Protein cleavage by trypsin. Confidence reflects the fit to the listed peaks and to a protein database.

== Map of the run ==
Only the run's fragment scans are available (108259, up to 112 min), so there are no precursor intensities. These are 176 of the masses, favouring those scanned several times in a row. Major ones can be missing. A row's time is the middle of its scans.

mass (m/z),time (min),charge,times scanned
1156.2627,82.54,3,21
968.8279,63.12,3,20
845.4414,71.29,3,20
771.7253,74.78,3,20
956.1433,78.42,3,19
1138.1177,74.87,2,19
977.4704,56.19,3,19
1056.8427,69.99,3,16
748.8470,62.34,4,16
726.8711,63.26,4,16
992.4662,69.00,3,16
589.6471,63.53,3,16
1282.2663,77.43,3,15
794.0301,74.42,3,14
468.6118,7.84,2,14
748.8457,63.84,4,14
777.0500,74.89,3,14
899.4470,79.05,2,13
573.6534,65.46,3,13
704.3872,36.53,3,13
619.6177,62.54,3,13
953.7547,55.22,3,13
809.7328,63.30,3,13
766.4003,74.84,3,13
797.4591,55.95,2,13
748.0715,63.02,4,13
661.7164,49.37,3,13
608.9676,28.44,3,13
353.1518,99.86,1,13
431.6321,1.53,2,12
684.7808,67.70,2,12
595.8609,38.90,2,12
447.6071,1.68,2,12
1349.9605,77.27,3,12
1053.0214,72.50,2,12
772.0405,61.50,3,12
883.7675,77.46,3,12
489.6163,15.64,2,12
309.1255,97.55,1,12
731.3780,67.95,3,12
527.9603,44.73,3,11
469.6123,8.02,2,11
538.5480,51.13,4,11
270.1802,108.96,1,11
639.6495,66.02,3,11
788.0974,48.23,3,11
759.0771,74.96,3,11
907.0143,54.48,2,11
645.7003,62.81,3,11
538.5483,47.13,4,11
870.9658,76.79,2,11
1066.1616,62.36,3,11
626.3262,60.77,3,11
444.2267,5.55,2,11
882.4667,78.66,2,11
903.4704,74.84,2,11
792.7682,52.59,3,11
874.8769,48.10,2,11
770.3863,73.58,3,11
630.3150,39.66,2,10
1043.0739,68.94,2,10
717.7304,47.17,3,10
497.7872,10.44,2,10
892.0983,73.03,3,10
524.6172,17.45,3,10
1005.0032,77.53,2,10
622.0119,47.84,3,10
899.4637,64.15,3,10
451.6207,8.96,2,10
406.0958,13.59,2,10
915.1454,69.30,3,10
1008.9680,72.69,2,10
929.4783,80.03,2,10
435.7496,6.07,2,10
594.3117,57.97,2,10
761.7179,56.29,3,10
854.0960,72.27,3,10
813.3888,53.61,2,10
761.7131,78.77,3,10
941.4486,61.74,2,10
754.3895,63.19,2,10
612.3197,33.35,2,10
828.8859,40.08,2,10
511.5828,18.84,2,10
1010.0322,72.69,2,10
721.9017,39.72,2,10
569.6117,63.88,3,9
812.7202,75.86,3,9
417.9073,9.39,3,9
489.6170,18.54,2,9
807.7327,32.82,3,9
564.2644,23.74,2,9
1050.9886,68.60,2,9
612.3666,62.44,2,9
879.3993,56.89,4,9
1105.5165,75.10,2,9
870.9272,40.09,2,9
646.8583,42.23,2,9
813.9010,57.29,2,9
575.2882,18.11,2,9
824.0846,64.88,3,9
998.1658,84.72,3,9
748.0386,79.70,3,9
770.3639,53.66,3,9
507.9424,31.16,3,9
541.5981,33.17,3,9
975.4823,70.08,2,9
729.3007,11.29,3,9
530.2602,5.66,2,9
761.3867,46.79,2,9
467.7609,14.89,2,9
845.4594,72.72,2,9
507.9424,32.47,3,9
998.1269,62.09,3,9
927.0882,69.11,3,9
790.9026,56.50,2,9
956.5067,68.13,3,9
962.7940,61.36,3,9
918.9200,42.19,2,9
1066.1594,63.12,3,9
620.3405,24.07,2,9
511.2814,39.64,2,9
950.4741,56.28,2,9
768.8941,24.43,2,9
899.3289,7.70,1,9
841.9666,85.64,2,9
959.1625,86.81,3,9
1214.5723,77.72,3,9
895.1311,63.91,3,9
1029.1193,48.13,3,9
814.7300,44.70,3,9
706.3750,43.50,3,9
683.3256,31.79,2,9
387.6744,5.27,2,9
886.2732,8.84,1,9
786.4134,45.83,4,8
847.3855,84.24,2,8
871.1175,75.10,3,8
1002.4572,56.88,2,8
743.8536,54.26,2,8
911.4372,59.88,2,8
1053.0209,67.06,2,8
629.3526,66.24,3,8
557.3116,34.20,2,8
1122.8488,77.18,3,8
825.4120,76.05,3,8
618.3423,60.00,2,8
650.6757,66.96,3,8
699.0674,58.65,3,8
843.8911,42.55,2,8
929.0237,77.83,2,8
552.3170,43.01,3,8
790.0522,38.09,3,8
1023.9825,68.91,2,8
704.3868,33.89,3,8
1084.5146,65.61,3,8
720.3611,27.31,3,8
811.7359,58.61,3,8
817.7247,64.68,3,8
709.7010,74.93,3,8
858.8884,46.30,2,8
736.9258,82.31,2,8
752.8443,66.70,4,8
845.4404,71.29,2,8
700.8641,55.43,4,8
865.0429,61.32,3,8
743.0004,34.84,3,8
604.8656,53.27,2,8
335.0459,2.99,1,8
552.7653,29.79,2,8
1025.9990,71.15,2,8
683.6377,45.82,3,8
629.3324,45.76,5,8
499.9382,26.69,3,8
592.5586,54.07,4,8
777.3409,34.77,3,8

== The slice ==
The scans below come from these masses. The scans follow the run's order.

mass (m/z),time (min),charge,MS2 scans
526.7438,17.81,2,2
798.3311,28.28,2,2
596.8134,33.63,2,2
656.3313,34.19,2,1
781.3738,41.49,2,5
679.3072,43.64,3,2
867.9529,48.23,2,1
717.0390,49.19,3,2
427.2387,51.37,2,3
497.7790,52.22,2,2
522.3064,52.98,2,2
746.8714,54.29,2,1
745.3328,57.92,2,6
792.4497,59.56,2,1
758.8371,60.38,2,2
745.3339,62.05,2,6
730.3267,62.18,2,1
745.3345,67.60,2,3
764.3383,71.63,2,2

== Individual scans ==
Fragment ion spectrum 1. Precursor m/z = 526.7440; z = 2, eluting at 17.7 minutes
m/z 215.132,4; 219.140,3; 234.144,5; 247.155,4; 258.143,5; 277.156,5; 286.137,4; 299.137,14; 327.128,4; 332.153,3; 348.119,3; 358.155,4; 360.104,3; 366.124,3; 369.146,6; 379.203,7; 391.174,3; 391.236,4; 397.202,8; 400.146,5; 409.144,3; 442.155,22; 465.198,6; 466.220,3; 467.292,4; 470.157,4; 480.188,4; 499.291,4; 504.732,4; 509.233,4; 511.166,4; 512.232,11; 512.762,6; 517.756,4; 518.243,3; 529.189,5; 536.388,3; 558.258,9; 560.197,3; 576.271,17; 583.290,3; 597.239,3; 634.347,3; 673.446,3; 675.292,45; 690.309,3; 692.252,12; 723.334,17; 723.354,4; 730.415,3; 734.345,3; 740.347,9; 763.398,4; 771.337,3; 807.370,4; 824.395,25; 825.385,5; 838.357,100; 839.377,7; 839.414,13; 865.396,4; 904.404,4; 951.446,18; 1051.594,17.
Candidates:
1. TIYYDYSK	0.99
Ions assigned: 234.14 y2; 397.20 y3; 442.16 int YYD; 512.23 y4; 529.19 int YDYS; 675.29 y5; 838.36 y6; 951.45 y7

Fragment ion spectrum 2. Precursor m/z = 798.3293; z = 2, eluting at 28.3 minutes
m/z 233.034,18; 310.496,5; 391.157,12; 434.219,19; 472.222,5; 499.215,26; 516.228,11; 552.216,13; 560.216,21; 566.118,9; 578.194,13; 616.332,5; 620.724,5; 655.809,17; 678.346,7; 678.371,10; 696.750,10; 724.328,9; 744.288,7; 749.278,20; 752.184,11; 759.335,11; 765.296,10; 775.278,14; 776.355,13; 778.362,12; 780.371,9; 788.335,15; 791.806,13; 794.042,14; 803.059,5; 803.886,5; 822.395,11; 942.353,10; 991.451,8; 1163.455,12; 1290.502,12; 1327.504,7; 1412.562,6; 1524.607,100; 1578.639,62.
Candidates:
1. APTDNDC[+57.0215]GSLMQMR	0.90
Ions assigned: 434.22 y3; 499.22 b5; 678.35 y5; 822.40 y7; 1290.50 b12; 1524.61 y13

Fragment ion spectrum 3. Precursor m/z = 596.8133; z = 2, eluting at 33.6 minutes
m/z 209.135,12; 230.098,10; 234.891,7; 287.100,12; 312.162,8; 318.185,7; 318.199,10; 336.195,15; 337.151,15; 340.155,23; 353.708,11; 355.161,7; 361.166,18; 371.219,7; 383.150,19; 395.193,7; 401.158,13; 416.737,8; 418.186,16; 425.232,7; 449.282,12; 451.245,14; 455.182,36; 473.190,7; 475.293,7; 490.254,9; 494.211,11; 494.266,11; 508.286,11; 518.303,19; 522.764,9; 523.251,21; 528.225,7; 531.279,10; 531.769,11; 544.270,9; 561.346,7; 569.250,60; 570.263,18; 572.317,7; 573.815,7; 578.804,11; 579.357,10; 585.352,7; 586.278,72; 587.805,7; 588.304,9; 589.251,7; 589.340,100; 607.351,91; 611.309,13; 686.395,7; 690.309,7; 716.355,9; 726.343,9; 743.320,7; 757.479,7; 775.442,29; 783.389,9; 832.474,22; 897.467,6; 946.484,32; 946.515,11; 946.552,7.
Candidates:
1. HVVISAPAGNDL	0.99
Ions assigned: 209.14 a2; 318.20 b3-H2O; 336.20 b3; 361.17 y3; 401.16 y4-NH3; 416.74 b9++; 418.19 y4; 449.28 b4; 455.18 int PAGND; 518.30 b5-H2O; 522.76 b11-NH3++; 531.28 b11++; 569.25 y6-NH3; 579.36 a6; 586.28 y6; 587.81 parent-H2O++; 588.30 parent-NH3++; 589.34 b6-H2O; 607.35 b6; 686.40 b7-H2O; 726.34 y8-H2O; 775.44 b8; 832.47 b9; 946.52 b10

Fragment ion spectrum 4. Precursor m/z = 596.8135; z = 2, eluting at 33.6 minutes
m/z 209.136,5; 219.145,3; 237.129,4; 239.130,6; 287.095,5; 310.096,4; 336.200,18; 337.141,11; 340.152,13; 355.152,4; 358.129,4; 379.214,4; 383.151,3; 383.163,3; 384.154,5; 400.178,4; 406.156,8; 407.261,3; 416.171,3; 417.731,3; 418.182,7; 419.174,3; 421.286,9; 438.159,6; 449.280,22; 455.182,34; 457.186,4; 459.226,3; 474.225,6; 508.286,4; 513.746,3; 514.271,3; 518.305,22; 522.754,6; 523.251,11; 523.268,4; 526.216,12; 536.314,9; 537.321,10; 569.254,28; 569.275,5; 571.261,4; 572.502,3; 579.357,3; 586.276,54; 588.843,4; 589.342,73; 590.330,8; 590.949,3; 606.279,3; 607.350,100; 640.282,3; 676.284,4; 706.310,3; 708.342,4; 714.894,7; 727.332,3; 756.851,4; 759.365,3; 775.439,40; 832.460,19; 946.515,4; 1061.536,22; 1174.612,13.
Same precursor as scan 3 and at about the same time. Shared peaks include scan 3's b3, b4, b6, b8, b9 and y6.
Candidates:
1. HVVISAPAGNDL	0.99
Ions assigned: 209.14 a2; 237.13 b2; 287.10 int GND; 336.20 b3; 379.21 b8-H2O++; 400.18 y4-H2O; 421.29 a4; 449.28 b4; 455.18 int PAGND; 518.31 b5-H2O; 522.75 b11-NH3++; 536.31 b5; 569.25 y6-NH3; 579.36 a6; 586.28 y6; 589.34 b6-H2O; 607.35 b6; 640.28 y7-NH3; 775.44 b8; 832.46 b9; 1061.54 b11

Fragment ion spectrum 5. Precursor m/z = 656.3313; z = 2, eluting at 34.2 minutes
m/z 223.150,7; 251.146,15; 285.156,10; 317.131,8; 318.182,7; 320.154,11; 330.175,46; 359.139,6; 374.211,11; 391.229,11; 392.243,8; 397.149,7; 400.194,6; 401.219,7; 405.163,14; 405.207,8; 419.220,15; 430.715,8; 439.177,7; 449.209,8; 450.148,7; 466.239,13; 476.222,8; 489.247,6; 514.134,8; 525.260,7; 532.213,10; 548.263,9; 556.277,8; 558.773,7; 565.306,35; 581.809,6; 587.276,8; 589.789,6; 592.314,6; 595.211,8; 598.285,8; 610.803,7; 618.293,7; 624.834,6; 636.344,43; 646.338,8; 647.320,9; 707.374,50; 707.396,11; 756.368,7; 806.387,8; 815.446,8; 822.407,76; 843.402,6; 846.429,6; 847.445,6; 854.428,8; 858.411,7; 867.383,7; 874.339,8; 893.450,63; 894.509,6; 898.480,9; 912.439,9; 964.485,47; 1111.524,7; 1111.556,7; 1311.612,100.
Candidates:
1. VTFAADAAVYQR	0.99
Ions assigned: 330.18 b3-H2O; 401.22 b4-H2O; 449.21 y3-NH3; 466.24 y3; 556.28 y10++; 565.31 y4; 587.28 b6-H2O; 598.29 y11-NH3++; 636.34 y5; 647.32 parent-H2O++; 707.37 y6; 822.41 y7; 846.43 b9; 893.45 y8; 964.49 y9; 1111.56 y10

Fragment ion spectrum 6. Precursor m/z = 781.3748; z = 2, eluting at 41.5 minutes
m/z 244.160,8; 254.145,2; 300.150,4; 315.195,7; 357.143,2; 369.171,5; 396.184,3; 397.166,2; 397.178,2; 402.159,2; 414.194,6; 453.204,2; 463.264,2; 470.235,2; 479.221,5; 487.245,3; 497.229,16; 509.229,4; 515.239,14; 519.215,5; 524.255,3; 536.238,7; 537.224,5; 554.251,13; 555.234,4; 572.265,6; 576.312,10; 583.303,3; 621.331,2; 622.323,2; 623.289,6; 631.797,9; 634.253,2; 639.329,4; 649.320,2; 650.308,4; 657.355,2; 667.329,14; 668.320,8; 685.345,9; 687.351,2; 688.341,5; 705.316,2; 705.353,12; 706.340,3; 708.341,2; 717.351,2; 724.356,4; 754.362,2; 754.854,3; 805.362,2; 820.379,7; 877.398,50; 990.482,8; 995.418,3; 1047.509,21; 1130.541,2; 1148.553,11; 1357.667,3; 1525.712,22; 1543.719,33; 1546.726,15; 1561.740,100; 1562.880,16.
Candidates:
1. EGLNTGLGDEGGFAPK	0.99
Ions assigned: 244.16 y2; 300.15 b3; 315.20 y3; 396.18 b4-H2O; 397.17 b4-NH3; 414.19 b4; 487.25 a5; 497.23 b5-H2O; 515.24 b5; 524.26 y11++; 554.25 b6-H2O; 555.23 b6-NH3; 572.27 b6; 576.31 y6; 623.29 y13-NH3++; 631.80 y13++; 657.36 a7; 667.33 b7-H2O; 668.32 b7-NH3; 685.35 b7; 687.35 y7-H2O; 688.34 y14++; 705.35 y7; 708.34 y15-NH3++; 724.36 b8-H2O; 820.38 y8; 877.40 y9; 990.48 y10; 1047.51 y11; 1130.54 y12-H2O; 1148.55 y12; 1357.67 y14-H2O; 1561.74 parent

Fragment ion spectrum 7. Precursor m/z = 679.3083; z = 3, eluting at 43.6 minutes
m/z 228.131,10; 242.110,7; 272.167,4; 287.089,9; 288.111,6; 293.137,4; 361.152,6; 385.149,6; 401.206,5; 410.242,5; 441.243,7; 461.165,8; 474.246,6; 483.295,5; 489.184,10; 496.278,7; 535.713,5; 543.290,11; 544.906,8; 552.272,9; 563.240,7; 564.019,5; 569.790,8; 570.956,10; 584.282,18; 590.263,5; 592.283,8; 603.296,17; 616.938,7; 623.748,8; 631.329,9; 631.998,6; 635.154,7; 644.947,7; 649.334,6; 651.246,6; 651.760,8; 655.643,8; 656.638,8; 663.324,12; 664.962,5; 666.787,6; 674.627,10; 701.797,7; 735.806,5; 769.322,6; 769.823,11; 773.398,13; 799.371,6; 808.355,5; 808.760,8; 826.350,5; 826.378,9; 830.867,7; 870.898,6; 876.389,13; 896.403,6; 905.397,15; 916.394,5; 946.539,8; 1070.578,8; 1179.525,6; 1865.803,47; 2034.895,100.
Candidates:
1. AVGGTINEDDHMFGLTC[+57.0215]AK	0.75
Ions assigned: 228.13 b3; 361.15 y3-NH3; 590.26 y10++; 631.33 y6-H2O; 649.33 y6; 769.32 y13++; 769.82 y13++ isotope; 876.39 y15++; 896.40 y16-NH3++; 1179.53 y10; 1865.80 y17

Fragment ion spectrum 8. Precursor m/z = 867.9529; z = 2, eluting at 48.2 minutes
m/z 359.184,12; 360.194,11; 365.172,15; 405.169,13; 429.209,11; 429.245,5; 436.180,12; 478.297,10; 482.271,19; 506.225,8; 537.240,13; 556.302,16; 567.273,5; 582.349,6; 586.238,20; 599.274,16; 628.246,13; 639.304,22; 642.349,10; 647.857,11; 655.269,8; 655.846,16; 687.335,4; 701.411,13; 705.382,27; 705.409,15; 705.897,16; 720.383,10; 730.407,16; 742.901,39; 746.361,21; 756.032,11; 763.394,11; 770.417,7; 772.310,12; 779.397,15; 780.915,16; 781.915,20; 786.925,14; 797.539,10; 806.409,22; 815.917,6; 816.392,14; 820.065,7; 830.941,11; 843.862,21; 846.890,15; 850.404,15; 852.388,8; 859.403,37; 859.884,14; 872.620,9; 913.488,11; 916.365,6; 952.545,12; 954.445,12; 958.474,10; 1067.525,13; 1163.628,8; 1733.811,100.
Candidates: not identified

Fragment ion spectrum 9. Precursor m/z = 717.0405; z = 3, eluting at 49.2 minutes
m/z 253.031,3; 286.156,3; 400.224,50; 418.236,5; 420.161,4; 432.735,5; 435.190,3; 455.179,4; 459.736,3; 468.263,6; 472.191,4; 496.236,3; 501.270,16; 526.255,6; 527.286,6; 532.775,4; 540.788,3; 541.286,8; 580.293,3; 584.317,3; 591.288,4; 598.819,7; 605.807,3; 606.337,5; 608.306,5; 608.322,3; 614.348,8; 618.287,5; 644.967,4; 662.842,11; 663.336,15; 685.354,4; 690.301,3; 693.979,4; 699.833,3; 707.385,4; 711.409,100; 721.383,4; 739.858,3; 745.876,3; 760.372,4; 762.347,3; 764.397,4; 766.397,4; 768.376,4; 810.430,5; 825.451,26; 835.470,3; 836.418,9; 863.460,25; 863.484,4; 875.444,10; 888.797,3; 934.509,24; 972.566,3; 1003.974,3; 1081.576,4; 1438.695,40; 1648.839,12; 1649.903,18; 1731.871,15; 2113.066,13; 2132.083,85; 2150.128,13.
Candidates:
1. NAVLHATGVAFNENPLTPQR	0.99
Ions assigned: 286.16 y2-NH3; 400.22 y3; 501.27 y4; 526.26 y9-NH3++; 532.78 b11-NH3++; 541.29 b11++; 606.34 b6; 608.31 y10++; 614.35 y5; 662.84 b13++; 707.39 b7; 711.41 y6; 764.40 b8; 768.38 b15++; 825.45 y7; 835.47 a9; 863.48 b9; 875.44 b17++; 934.51 b10; 1081.58 b11; 1438.70 b14; 1648.84 b16; 1731.87 b17-H2O

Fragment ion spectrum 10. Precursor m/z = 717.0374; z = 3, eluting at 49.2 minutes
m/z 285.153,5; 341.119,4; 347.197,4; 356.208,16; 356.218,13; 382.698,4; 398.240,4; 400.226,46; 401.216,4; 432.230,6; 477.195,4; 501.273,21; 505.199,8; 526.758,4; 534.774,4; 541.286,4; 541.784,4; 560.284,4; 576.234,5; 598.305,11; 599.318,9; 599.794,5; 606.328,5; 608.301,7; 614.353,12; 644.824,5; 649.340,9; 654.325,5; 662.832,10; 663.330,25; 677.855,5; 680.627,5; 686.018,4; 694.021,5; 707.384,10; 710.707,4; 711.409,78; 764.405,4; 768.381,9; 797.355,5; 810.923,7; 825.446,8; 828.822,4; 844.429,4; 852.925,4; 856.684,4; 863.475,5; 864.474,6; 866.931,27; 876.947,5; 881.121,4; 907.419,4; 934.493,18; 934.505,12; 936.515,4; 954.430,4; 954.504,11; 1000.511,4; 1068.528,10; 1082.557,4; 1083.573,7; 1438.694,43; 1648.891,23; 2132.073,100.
The same precursor as scan 9 and at about the same time. Recurring here: that scan's b14, b15++, y3, y4, y5, y6, y7 and y10++.
Candidates:
1. NAVLHATGVAFNENPLTPQR	0.99
Ions assigned: 285.15 b3; 347.20 y6-H2O++; 356.21 y6++; 382.70 b8++; 398.24 b4; 400.23 y3; 432.23 b9++; 501.27 y4; 505.20 int FNEN; 534.77 y9++; 541.29 b11++; 541.78 b11++ isotope; 598.31 b12++; 599.79 y10-NH3++; 606.33 b6; 608.30 y10++; 614.35 y5; 654.33 b13-NH3++; 662.83 b13++; 707.38 b7; 711.41 y6; 764.41 b8; 768.38 b15++; 825.45 y7; 863.48 b9; 866.93 b17-NH3++; 934.51 b10; 954.50 y8; 1068.53 y9; 1438.69 b14

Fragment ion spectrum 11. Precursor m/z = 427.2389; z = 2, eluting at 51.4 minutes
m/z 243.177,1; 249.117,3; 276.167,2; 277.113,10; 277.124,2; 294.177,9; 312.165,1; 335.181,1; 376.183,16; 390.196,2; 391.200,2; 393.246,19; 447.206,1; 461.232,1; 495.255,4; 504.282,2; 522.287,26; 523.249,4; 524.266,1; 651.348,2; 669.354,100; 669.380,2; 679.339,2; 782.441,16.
Candidates:
1. ALFEVFK	0.90
2. AIFEVFK	0.05
Ions assigned for the first candidate: 276.17 y2-H2O; 277.11 int FE; 294.18 y2; 335.18 y5++; 376.18 int FEV; 390.20 int LFE; 393.25 y3; 461.23 b4; 504.28 y4-H2O; 522.29 y4; 523.25 int FEVF; 651.35 y5-H2O; 669.35 y5; 782.44 y6

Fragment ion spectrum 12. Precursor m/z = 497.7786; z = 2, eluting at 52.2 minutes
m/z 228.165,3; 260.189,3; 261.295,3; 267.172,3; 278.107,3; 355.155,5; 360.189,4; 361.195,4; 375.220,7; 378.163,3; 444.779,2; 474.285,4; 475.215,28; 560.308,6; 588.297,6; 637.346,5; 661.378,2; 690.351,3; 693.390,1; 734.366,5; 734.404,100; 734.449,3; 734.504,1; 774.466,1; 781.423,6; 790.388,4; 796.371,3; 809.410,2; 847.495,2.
Candidates:
1. FLPYVDIK	0.99
Ions assigned: 260.19 y2; 360.19 int PYV; 375.22 y3; 378.16 int YVD; 474.29 y4; 475.22 int PYVD; 588.30 int PYVDI; 637.35 y5; 734.40 y6; 847.50 y7

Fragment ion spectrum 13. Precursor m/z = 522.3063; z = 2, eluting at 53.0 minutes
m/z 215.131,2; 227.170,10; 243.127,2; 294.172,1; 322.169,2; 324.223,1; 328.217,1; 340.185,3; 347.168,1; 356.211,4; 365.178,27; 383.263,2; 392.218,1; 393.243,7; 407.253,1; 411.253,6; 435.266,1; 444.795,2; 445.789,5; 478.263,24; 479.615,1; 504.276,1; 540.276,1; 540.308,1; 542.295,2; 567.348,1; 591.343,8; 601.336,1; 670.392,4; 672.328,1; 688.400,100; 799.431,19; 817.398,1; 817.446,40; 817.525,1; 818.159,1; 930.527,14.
Candidates:
1. LLEPIISMK	0.99
Ions assigned: 227.17 b2; 322.17 int LEP-H2O; 324.22 int PII; 328.22 a3; 340.19 int LEP; 347.17 y3-H2O; 356.21 b3; 365.18 y3; 411.25 int PIIS; 435.27 b4-H2O; 478.26 y4; 542.30 int PIISM; 591.34 y5; 670.39 y6-H2O; 688.40 y6; 799.43 y7-H2O; 817.45 y7; 930.53 y8

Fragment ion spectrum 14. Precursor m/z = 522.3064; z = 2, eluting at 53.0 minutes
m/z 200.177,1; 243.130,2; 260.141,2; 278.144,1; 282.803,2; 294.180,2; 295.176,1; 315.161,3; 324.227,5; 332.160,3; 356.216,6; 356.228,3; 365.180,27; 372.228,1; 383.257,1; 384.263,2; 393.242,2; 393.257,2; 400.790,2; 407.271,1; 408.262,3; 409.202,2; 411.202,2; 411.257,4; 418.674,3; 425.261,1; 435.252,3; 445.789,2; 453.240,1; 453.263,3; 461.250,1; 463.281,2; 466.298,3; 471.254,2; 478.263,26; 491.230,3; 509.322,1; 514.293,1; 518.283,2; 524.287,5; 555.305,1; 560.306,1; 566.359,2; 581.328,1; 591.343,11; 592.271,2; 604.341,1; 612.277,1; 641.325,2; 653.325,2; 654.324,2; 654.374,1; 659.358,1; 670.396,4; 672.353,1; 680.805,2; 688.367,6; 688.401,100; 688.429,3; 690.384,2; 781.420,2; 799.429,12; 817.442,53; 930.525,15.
The same precursor as scan 13 and at about the same time. The peaks in common include that scan's b3, y3, y4, y5, y6, y7 and y8.
Candidates:
1. LLEPIISMK	0.99
Ions assigned: 243.13 int LE; 260.14 y2-H2O; 324.23 int PII; 332.16 int ISM; 356.22 b3; 365.18 y3; 411.26 int PIIS; 435.25 b4-H2O; 453.26 b4; 461.25 y4-NH3; 478.26 y4; 566.36 b5; 591.34 y5; 670.40 y6-H2O; 688.40 y6; 799.43 y7-H2O; 817.44 y7; 930.53 y8

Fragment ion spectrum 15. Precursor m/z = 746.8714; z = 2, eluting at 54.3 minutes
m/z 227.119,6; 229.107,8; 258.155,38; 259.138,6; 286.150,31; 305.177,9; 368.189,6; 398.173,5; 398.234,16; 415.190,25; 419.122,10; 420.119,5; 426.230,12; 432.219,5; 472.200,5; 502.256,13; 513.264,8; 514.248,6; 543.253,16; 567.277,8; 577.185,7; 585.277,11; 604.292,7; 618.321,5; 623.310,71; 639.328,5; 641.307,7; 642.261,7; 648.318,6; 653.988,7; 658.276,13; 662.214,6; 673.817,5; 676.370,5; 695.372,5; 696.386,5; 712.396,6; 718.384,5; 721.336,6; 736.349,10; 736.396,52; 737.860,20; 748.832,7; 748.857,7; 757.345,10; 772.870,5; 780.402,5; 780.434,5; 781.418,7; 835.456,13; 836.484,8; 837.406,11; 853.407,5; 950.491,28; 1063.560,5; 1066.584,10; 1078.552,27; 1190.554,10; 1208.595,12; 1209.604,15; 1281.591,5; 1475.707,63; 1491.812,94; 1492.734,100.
Candidates:
1. WVEQDVIGNFSAK	0.99
Ions assigned: 258.16 a2; 286.15 b2; 305.18 y3; 415.19 b3; 432.22 int IGNF; 472.20 int VEQD; 543.25 b4; 604.29 y11++; 623.31 y6; 658.28 b5; 718.38 y7-H2O; 736.40 y7; 737.86 parent-H2O++; 757.35 b6; 835.46 y8; 853.41 b7-NH3; 950.49 y9; 1078.55 y10; 1190.55 y11-NH3; 1492.73 parent

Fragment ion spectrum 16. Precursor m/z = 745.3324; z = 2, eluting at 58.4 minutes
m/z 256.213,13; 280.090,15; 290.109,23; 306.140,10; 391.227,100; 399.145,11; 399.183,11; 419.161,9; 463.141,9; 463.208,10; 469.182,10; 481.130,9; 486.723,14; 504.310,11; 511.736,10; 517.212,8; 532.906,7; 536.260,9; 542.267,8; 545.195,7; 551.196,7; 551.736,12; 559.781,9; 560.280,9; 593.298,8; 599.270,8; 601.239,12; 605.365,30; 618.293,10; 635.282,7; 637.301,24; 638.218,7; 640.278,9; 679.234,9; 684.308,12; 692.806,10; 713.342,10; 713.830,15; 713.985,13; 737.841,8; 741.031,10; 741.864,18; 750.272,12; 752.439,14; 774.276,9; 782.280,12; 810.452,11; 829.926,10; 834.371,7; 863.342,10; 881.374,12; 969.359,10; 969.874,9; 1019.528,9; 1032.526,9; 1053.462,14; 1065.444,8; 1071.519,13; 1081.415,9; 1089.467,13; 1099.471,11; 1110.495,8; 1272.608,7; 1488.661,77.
Candidates: unassigned

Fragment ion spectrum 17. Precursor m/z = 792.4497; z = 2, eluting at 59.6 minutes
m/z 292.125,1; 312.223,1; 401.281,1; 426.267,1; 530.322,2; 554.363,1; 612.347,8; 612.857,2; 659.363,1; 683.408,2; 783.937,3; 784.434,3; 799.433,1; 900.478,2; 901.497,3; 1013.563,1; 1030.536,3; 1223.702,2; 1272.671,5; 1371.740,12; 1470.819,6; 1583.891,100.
Candidates:
1. IVVNKEEIEELLR	0.99
Ions assigned: 312.22 b3; 401.28 y3; 426.27 b4; 530.32 y4; 554.36 b5; 659.36 y5; 683.41 b6; 783.94 parent-NH3++; 784.43 parent-NH3++ isotope; 901.50 y7; 1030.54 y8; 1272.67 y10; 1371.74 y11; 1470.82 y12; 1583.89 parent

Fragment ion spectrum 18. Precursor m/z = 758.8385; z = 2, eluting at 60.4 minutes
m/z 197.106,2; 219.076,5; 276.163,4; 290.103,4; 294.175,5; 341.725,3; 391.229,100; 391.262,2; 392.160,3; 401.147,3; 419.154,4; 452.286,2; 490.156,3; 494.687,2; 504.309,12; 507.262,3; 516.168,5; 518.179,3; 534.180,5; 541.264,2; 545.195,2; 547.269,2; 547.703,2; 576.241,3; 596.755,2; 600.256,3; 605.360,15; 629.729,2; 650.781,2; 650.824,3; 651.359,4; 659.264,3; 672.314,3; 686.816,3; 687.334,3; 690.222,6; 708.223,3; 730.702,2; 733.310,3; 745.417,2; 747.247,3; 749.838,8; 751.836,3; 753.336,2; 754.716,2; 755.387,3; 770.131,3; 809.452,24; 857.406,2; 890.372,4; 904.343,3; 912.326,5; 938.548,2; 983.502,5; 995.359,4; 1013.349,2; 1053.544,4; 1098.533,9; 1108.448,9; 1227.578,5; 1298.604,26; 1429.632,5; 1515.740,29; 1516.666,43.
Candidates:
1. SMADDM[+57.0215]GFTLPFK	0.50
2. SMADD[+57.0215]MGFTLPFK	0.15
3. SMAD[+57.0215]DMGFTLPFK	0.10
Ions assigned for the first candidate: 219.08 b2; 294.18 y2; 391.23 y3; 490.16 int ADDM[+57.0215]; 504.31 y4; 605.36 y5; 690.22 b6-H2O; 708.22 b6; 747.25 b7-H2O; 749.84 parent-H2O++; 809.45 y7; 912.33 b8; 995.36 b9-H2O; 1013.35 b9; 1108.45 b10-H2O; 1227.58 y10; 1298.60 y11; 1429.63 y12; 1516.67 parent

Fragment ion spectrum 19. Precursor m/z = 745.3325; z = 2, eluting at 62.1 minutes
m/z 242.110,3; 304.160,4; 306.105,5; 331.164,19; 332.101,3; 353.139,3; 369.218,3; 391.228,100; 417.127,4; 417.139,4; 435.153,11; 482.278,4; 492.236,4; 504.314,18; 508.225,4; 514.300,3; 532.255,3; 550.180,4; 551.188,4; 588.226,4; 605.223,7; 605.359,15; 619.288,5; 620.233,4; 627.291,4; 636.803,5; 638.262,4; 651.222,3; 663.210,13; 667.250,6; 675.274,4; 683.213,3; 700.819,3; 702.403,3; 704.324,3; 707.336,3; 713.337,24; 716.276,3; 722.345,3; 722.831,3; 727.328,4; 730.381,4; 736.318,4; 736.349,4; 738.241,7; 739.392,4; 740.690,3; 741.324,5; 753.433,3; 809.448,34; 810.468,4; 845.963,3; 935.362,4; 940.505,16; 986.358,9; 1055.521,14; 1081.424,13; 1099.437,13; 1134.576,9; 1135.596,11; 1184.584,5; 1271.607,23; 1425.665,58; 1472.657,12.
Candidates: not identified

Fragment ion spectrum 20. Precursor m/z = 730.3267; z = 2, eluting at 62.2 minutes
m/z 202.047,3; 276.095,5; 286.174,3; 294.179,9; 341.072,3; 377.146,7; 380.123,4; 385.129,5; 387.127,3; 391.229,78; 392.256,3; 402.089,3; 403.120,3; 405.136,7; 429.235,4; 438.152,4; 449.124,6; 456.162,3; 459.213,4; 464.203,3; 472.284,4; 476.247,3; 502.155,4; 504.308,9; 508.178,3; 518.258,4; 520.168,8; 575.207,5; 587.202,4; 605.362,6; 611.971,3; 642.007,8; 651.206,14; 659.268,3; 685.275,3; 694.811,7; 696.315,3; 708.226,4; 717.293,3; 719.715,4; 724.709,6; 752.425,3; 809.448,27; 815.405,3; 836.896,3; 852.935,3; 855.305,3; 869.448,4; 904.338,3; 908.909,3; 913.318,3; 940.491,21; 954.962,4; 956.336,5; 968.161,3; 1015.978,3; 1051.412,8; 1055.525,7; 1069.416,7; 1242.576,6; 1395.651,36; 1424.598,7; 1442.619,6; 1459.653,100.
Candidates:
1. SMADDMGFTLPFK	0.99
Ions assigned: 294.18 y2; 377.15 a4; 387.13 b4-H2O; 391.23 y3; 405.14 b4; 502.16 b5-H2O; 504.31 y4; 520.17 b5; 605.36 y5; 651.21 b6; 708.23 b7; 752.43 y6; 809.45 y7; 855.31 b8; 940.49 y8; 956.34 b9; 1051.41 b10-H2O; 1055.53 y9; 1069.42 b10; 1459.65 parent

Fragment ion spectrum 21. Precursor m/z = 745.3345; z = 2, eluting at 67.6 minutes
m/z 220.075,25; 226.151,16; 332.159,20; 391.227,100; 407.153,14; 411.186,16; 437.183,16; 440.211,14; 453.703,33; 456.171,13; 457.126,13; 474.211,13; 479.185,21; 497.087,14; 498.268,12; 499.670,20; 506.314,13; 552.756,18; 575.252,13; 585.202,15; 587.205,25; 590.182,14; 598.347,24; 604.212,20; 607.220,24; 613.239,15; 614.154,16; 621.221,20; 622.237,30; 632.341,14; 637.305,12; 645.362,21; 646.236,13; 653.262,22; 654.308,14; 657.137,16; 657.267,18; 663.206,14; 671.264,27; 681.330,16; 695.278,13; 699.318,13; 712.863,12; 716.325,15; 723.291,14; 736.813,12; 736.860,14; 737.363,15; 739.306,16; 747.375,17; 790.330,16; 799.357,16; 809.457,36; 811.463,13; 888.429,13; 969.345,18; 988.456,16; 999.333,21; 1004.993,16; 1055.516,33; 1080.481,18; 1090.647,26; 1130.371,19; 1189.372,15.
Candidates: unassigned

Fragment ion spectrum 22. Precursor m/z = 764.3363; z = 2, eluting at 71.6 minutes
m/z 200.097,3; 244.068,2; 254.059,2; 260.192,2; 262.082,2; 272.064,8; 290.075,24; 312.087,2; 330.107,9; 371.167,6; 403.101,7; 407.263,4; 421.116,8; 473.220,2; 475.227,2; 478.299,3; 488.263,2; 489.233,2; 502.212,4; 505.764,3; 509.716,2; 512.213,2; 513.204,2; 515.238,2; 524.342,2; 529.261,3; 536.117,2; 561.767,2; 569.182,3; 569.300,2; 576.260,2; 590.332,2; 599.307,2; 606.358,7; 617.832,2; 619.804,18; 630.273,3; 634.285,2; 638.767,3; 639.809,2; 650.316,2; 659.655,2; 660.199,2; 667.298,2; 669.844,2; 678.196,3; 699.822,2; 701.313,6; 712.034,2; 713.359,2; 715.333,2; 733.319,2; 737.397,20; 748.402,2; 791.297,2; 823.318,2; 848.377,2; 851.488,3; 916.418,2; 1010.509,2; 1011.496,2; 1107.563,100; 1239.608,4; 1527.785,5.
Candidates:
1. EC[+57.0215]MPC[+57.0215]IMQAFIK	0.99
Ions assigned: 260.19 y2; 262.08 a2; 272.06 b2-H2O; 290.08 b2; 403.10 b3-H2O; 407.26 y3; 421.12 b3; 478.30 y4; 502.21 int MPC[+57.0215]I; 505.76 y8++; 606.36 y5; 619.80 y10++; 630.27 int PC[+57.0215]IMQ; 660.20 b5-H2O; 678.20 b5; 699.82 y11++; 737.40 y6; 791.30 b6; 1010.51 y8; 1107.56 y9

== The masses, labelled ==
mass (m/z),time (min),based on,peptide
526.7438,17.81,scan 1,TIYYDYSK
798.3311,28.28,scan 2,APTDNDC[+57.0215]GSLMQMR
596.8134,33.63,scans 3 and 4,HVVISAPAGNDL
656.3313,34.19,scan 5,VTFAADAAVYQR
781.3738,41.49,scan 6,EGLNTGLGDEGGFAPK
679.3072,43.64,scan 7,AVGGTINEDDHMFGLTC[+57.0215]AK (uncertain)
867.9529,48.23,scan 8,no label
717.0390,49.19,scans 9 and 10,NAVLHATGVAFNENPLTPQR
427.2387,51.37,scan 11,ALFEVFK
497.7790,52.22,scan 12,FLPYVDIK
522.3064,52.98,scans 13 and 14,LLEPIISMK
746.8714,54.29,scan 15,WVEQDVIGNFSAK
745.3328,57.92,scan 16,no label
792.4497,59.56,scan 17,IVVNKEEIEELLR
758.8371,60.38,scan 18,SMADDM[+57.0215]GFTLPFK (only a guess)
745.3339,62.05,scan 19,no label
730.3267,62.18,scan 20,SMADDMGFTLPFK
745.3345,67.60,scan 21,no label
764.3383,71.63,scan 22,EC[+57.0215]MPC[+57.0215]IMQAFIK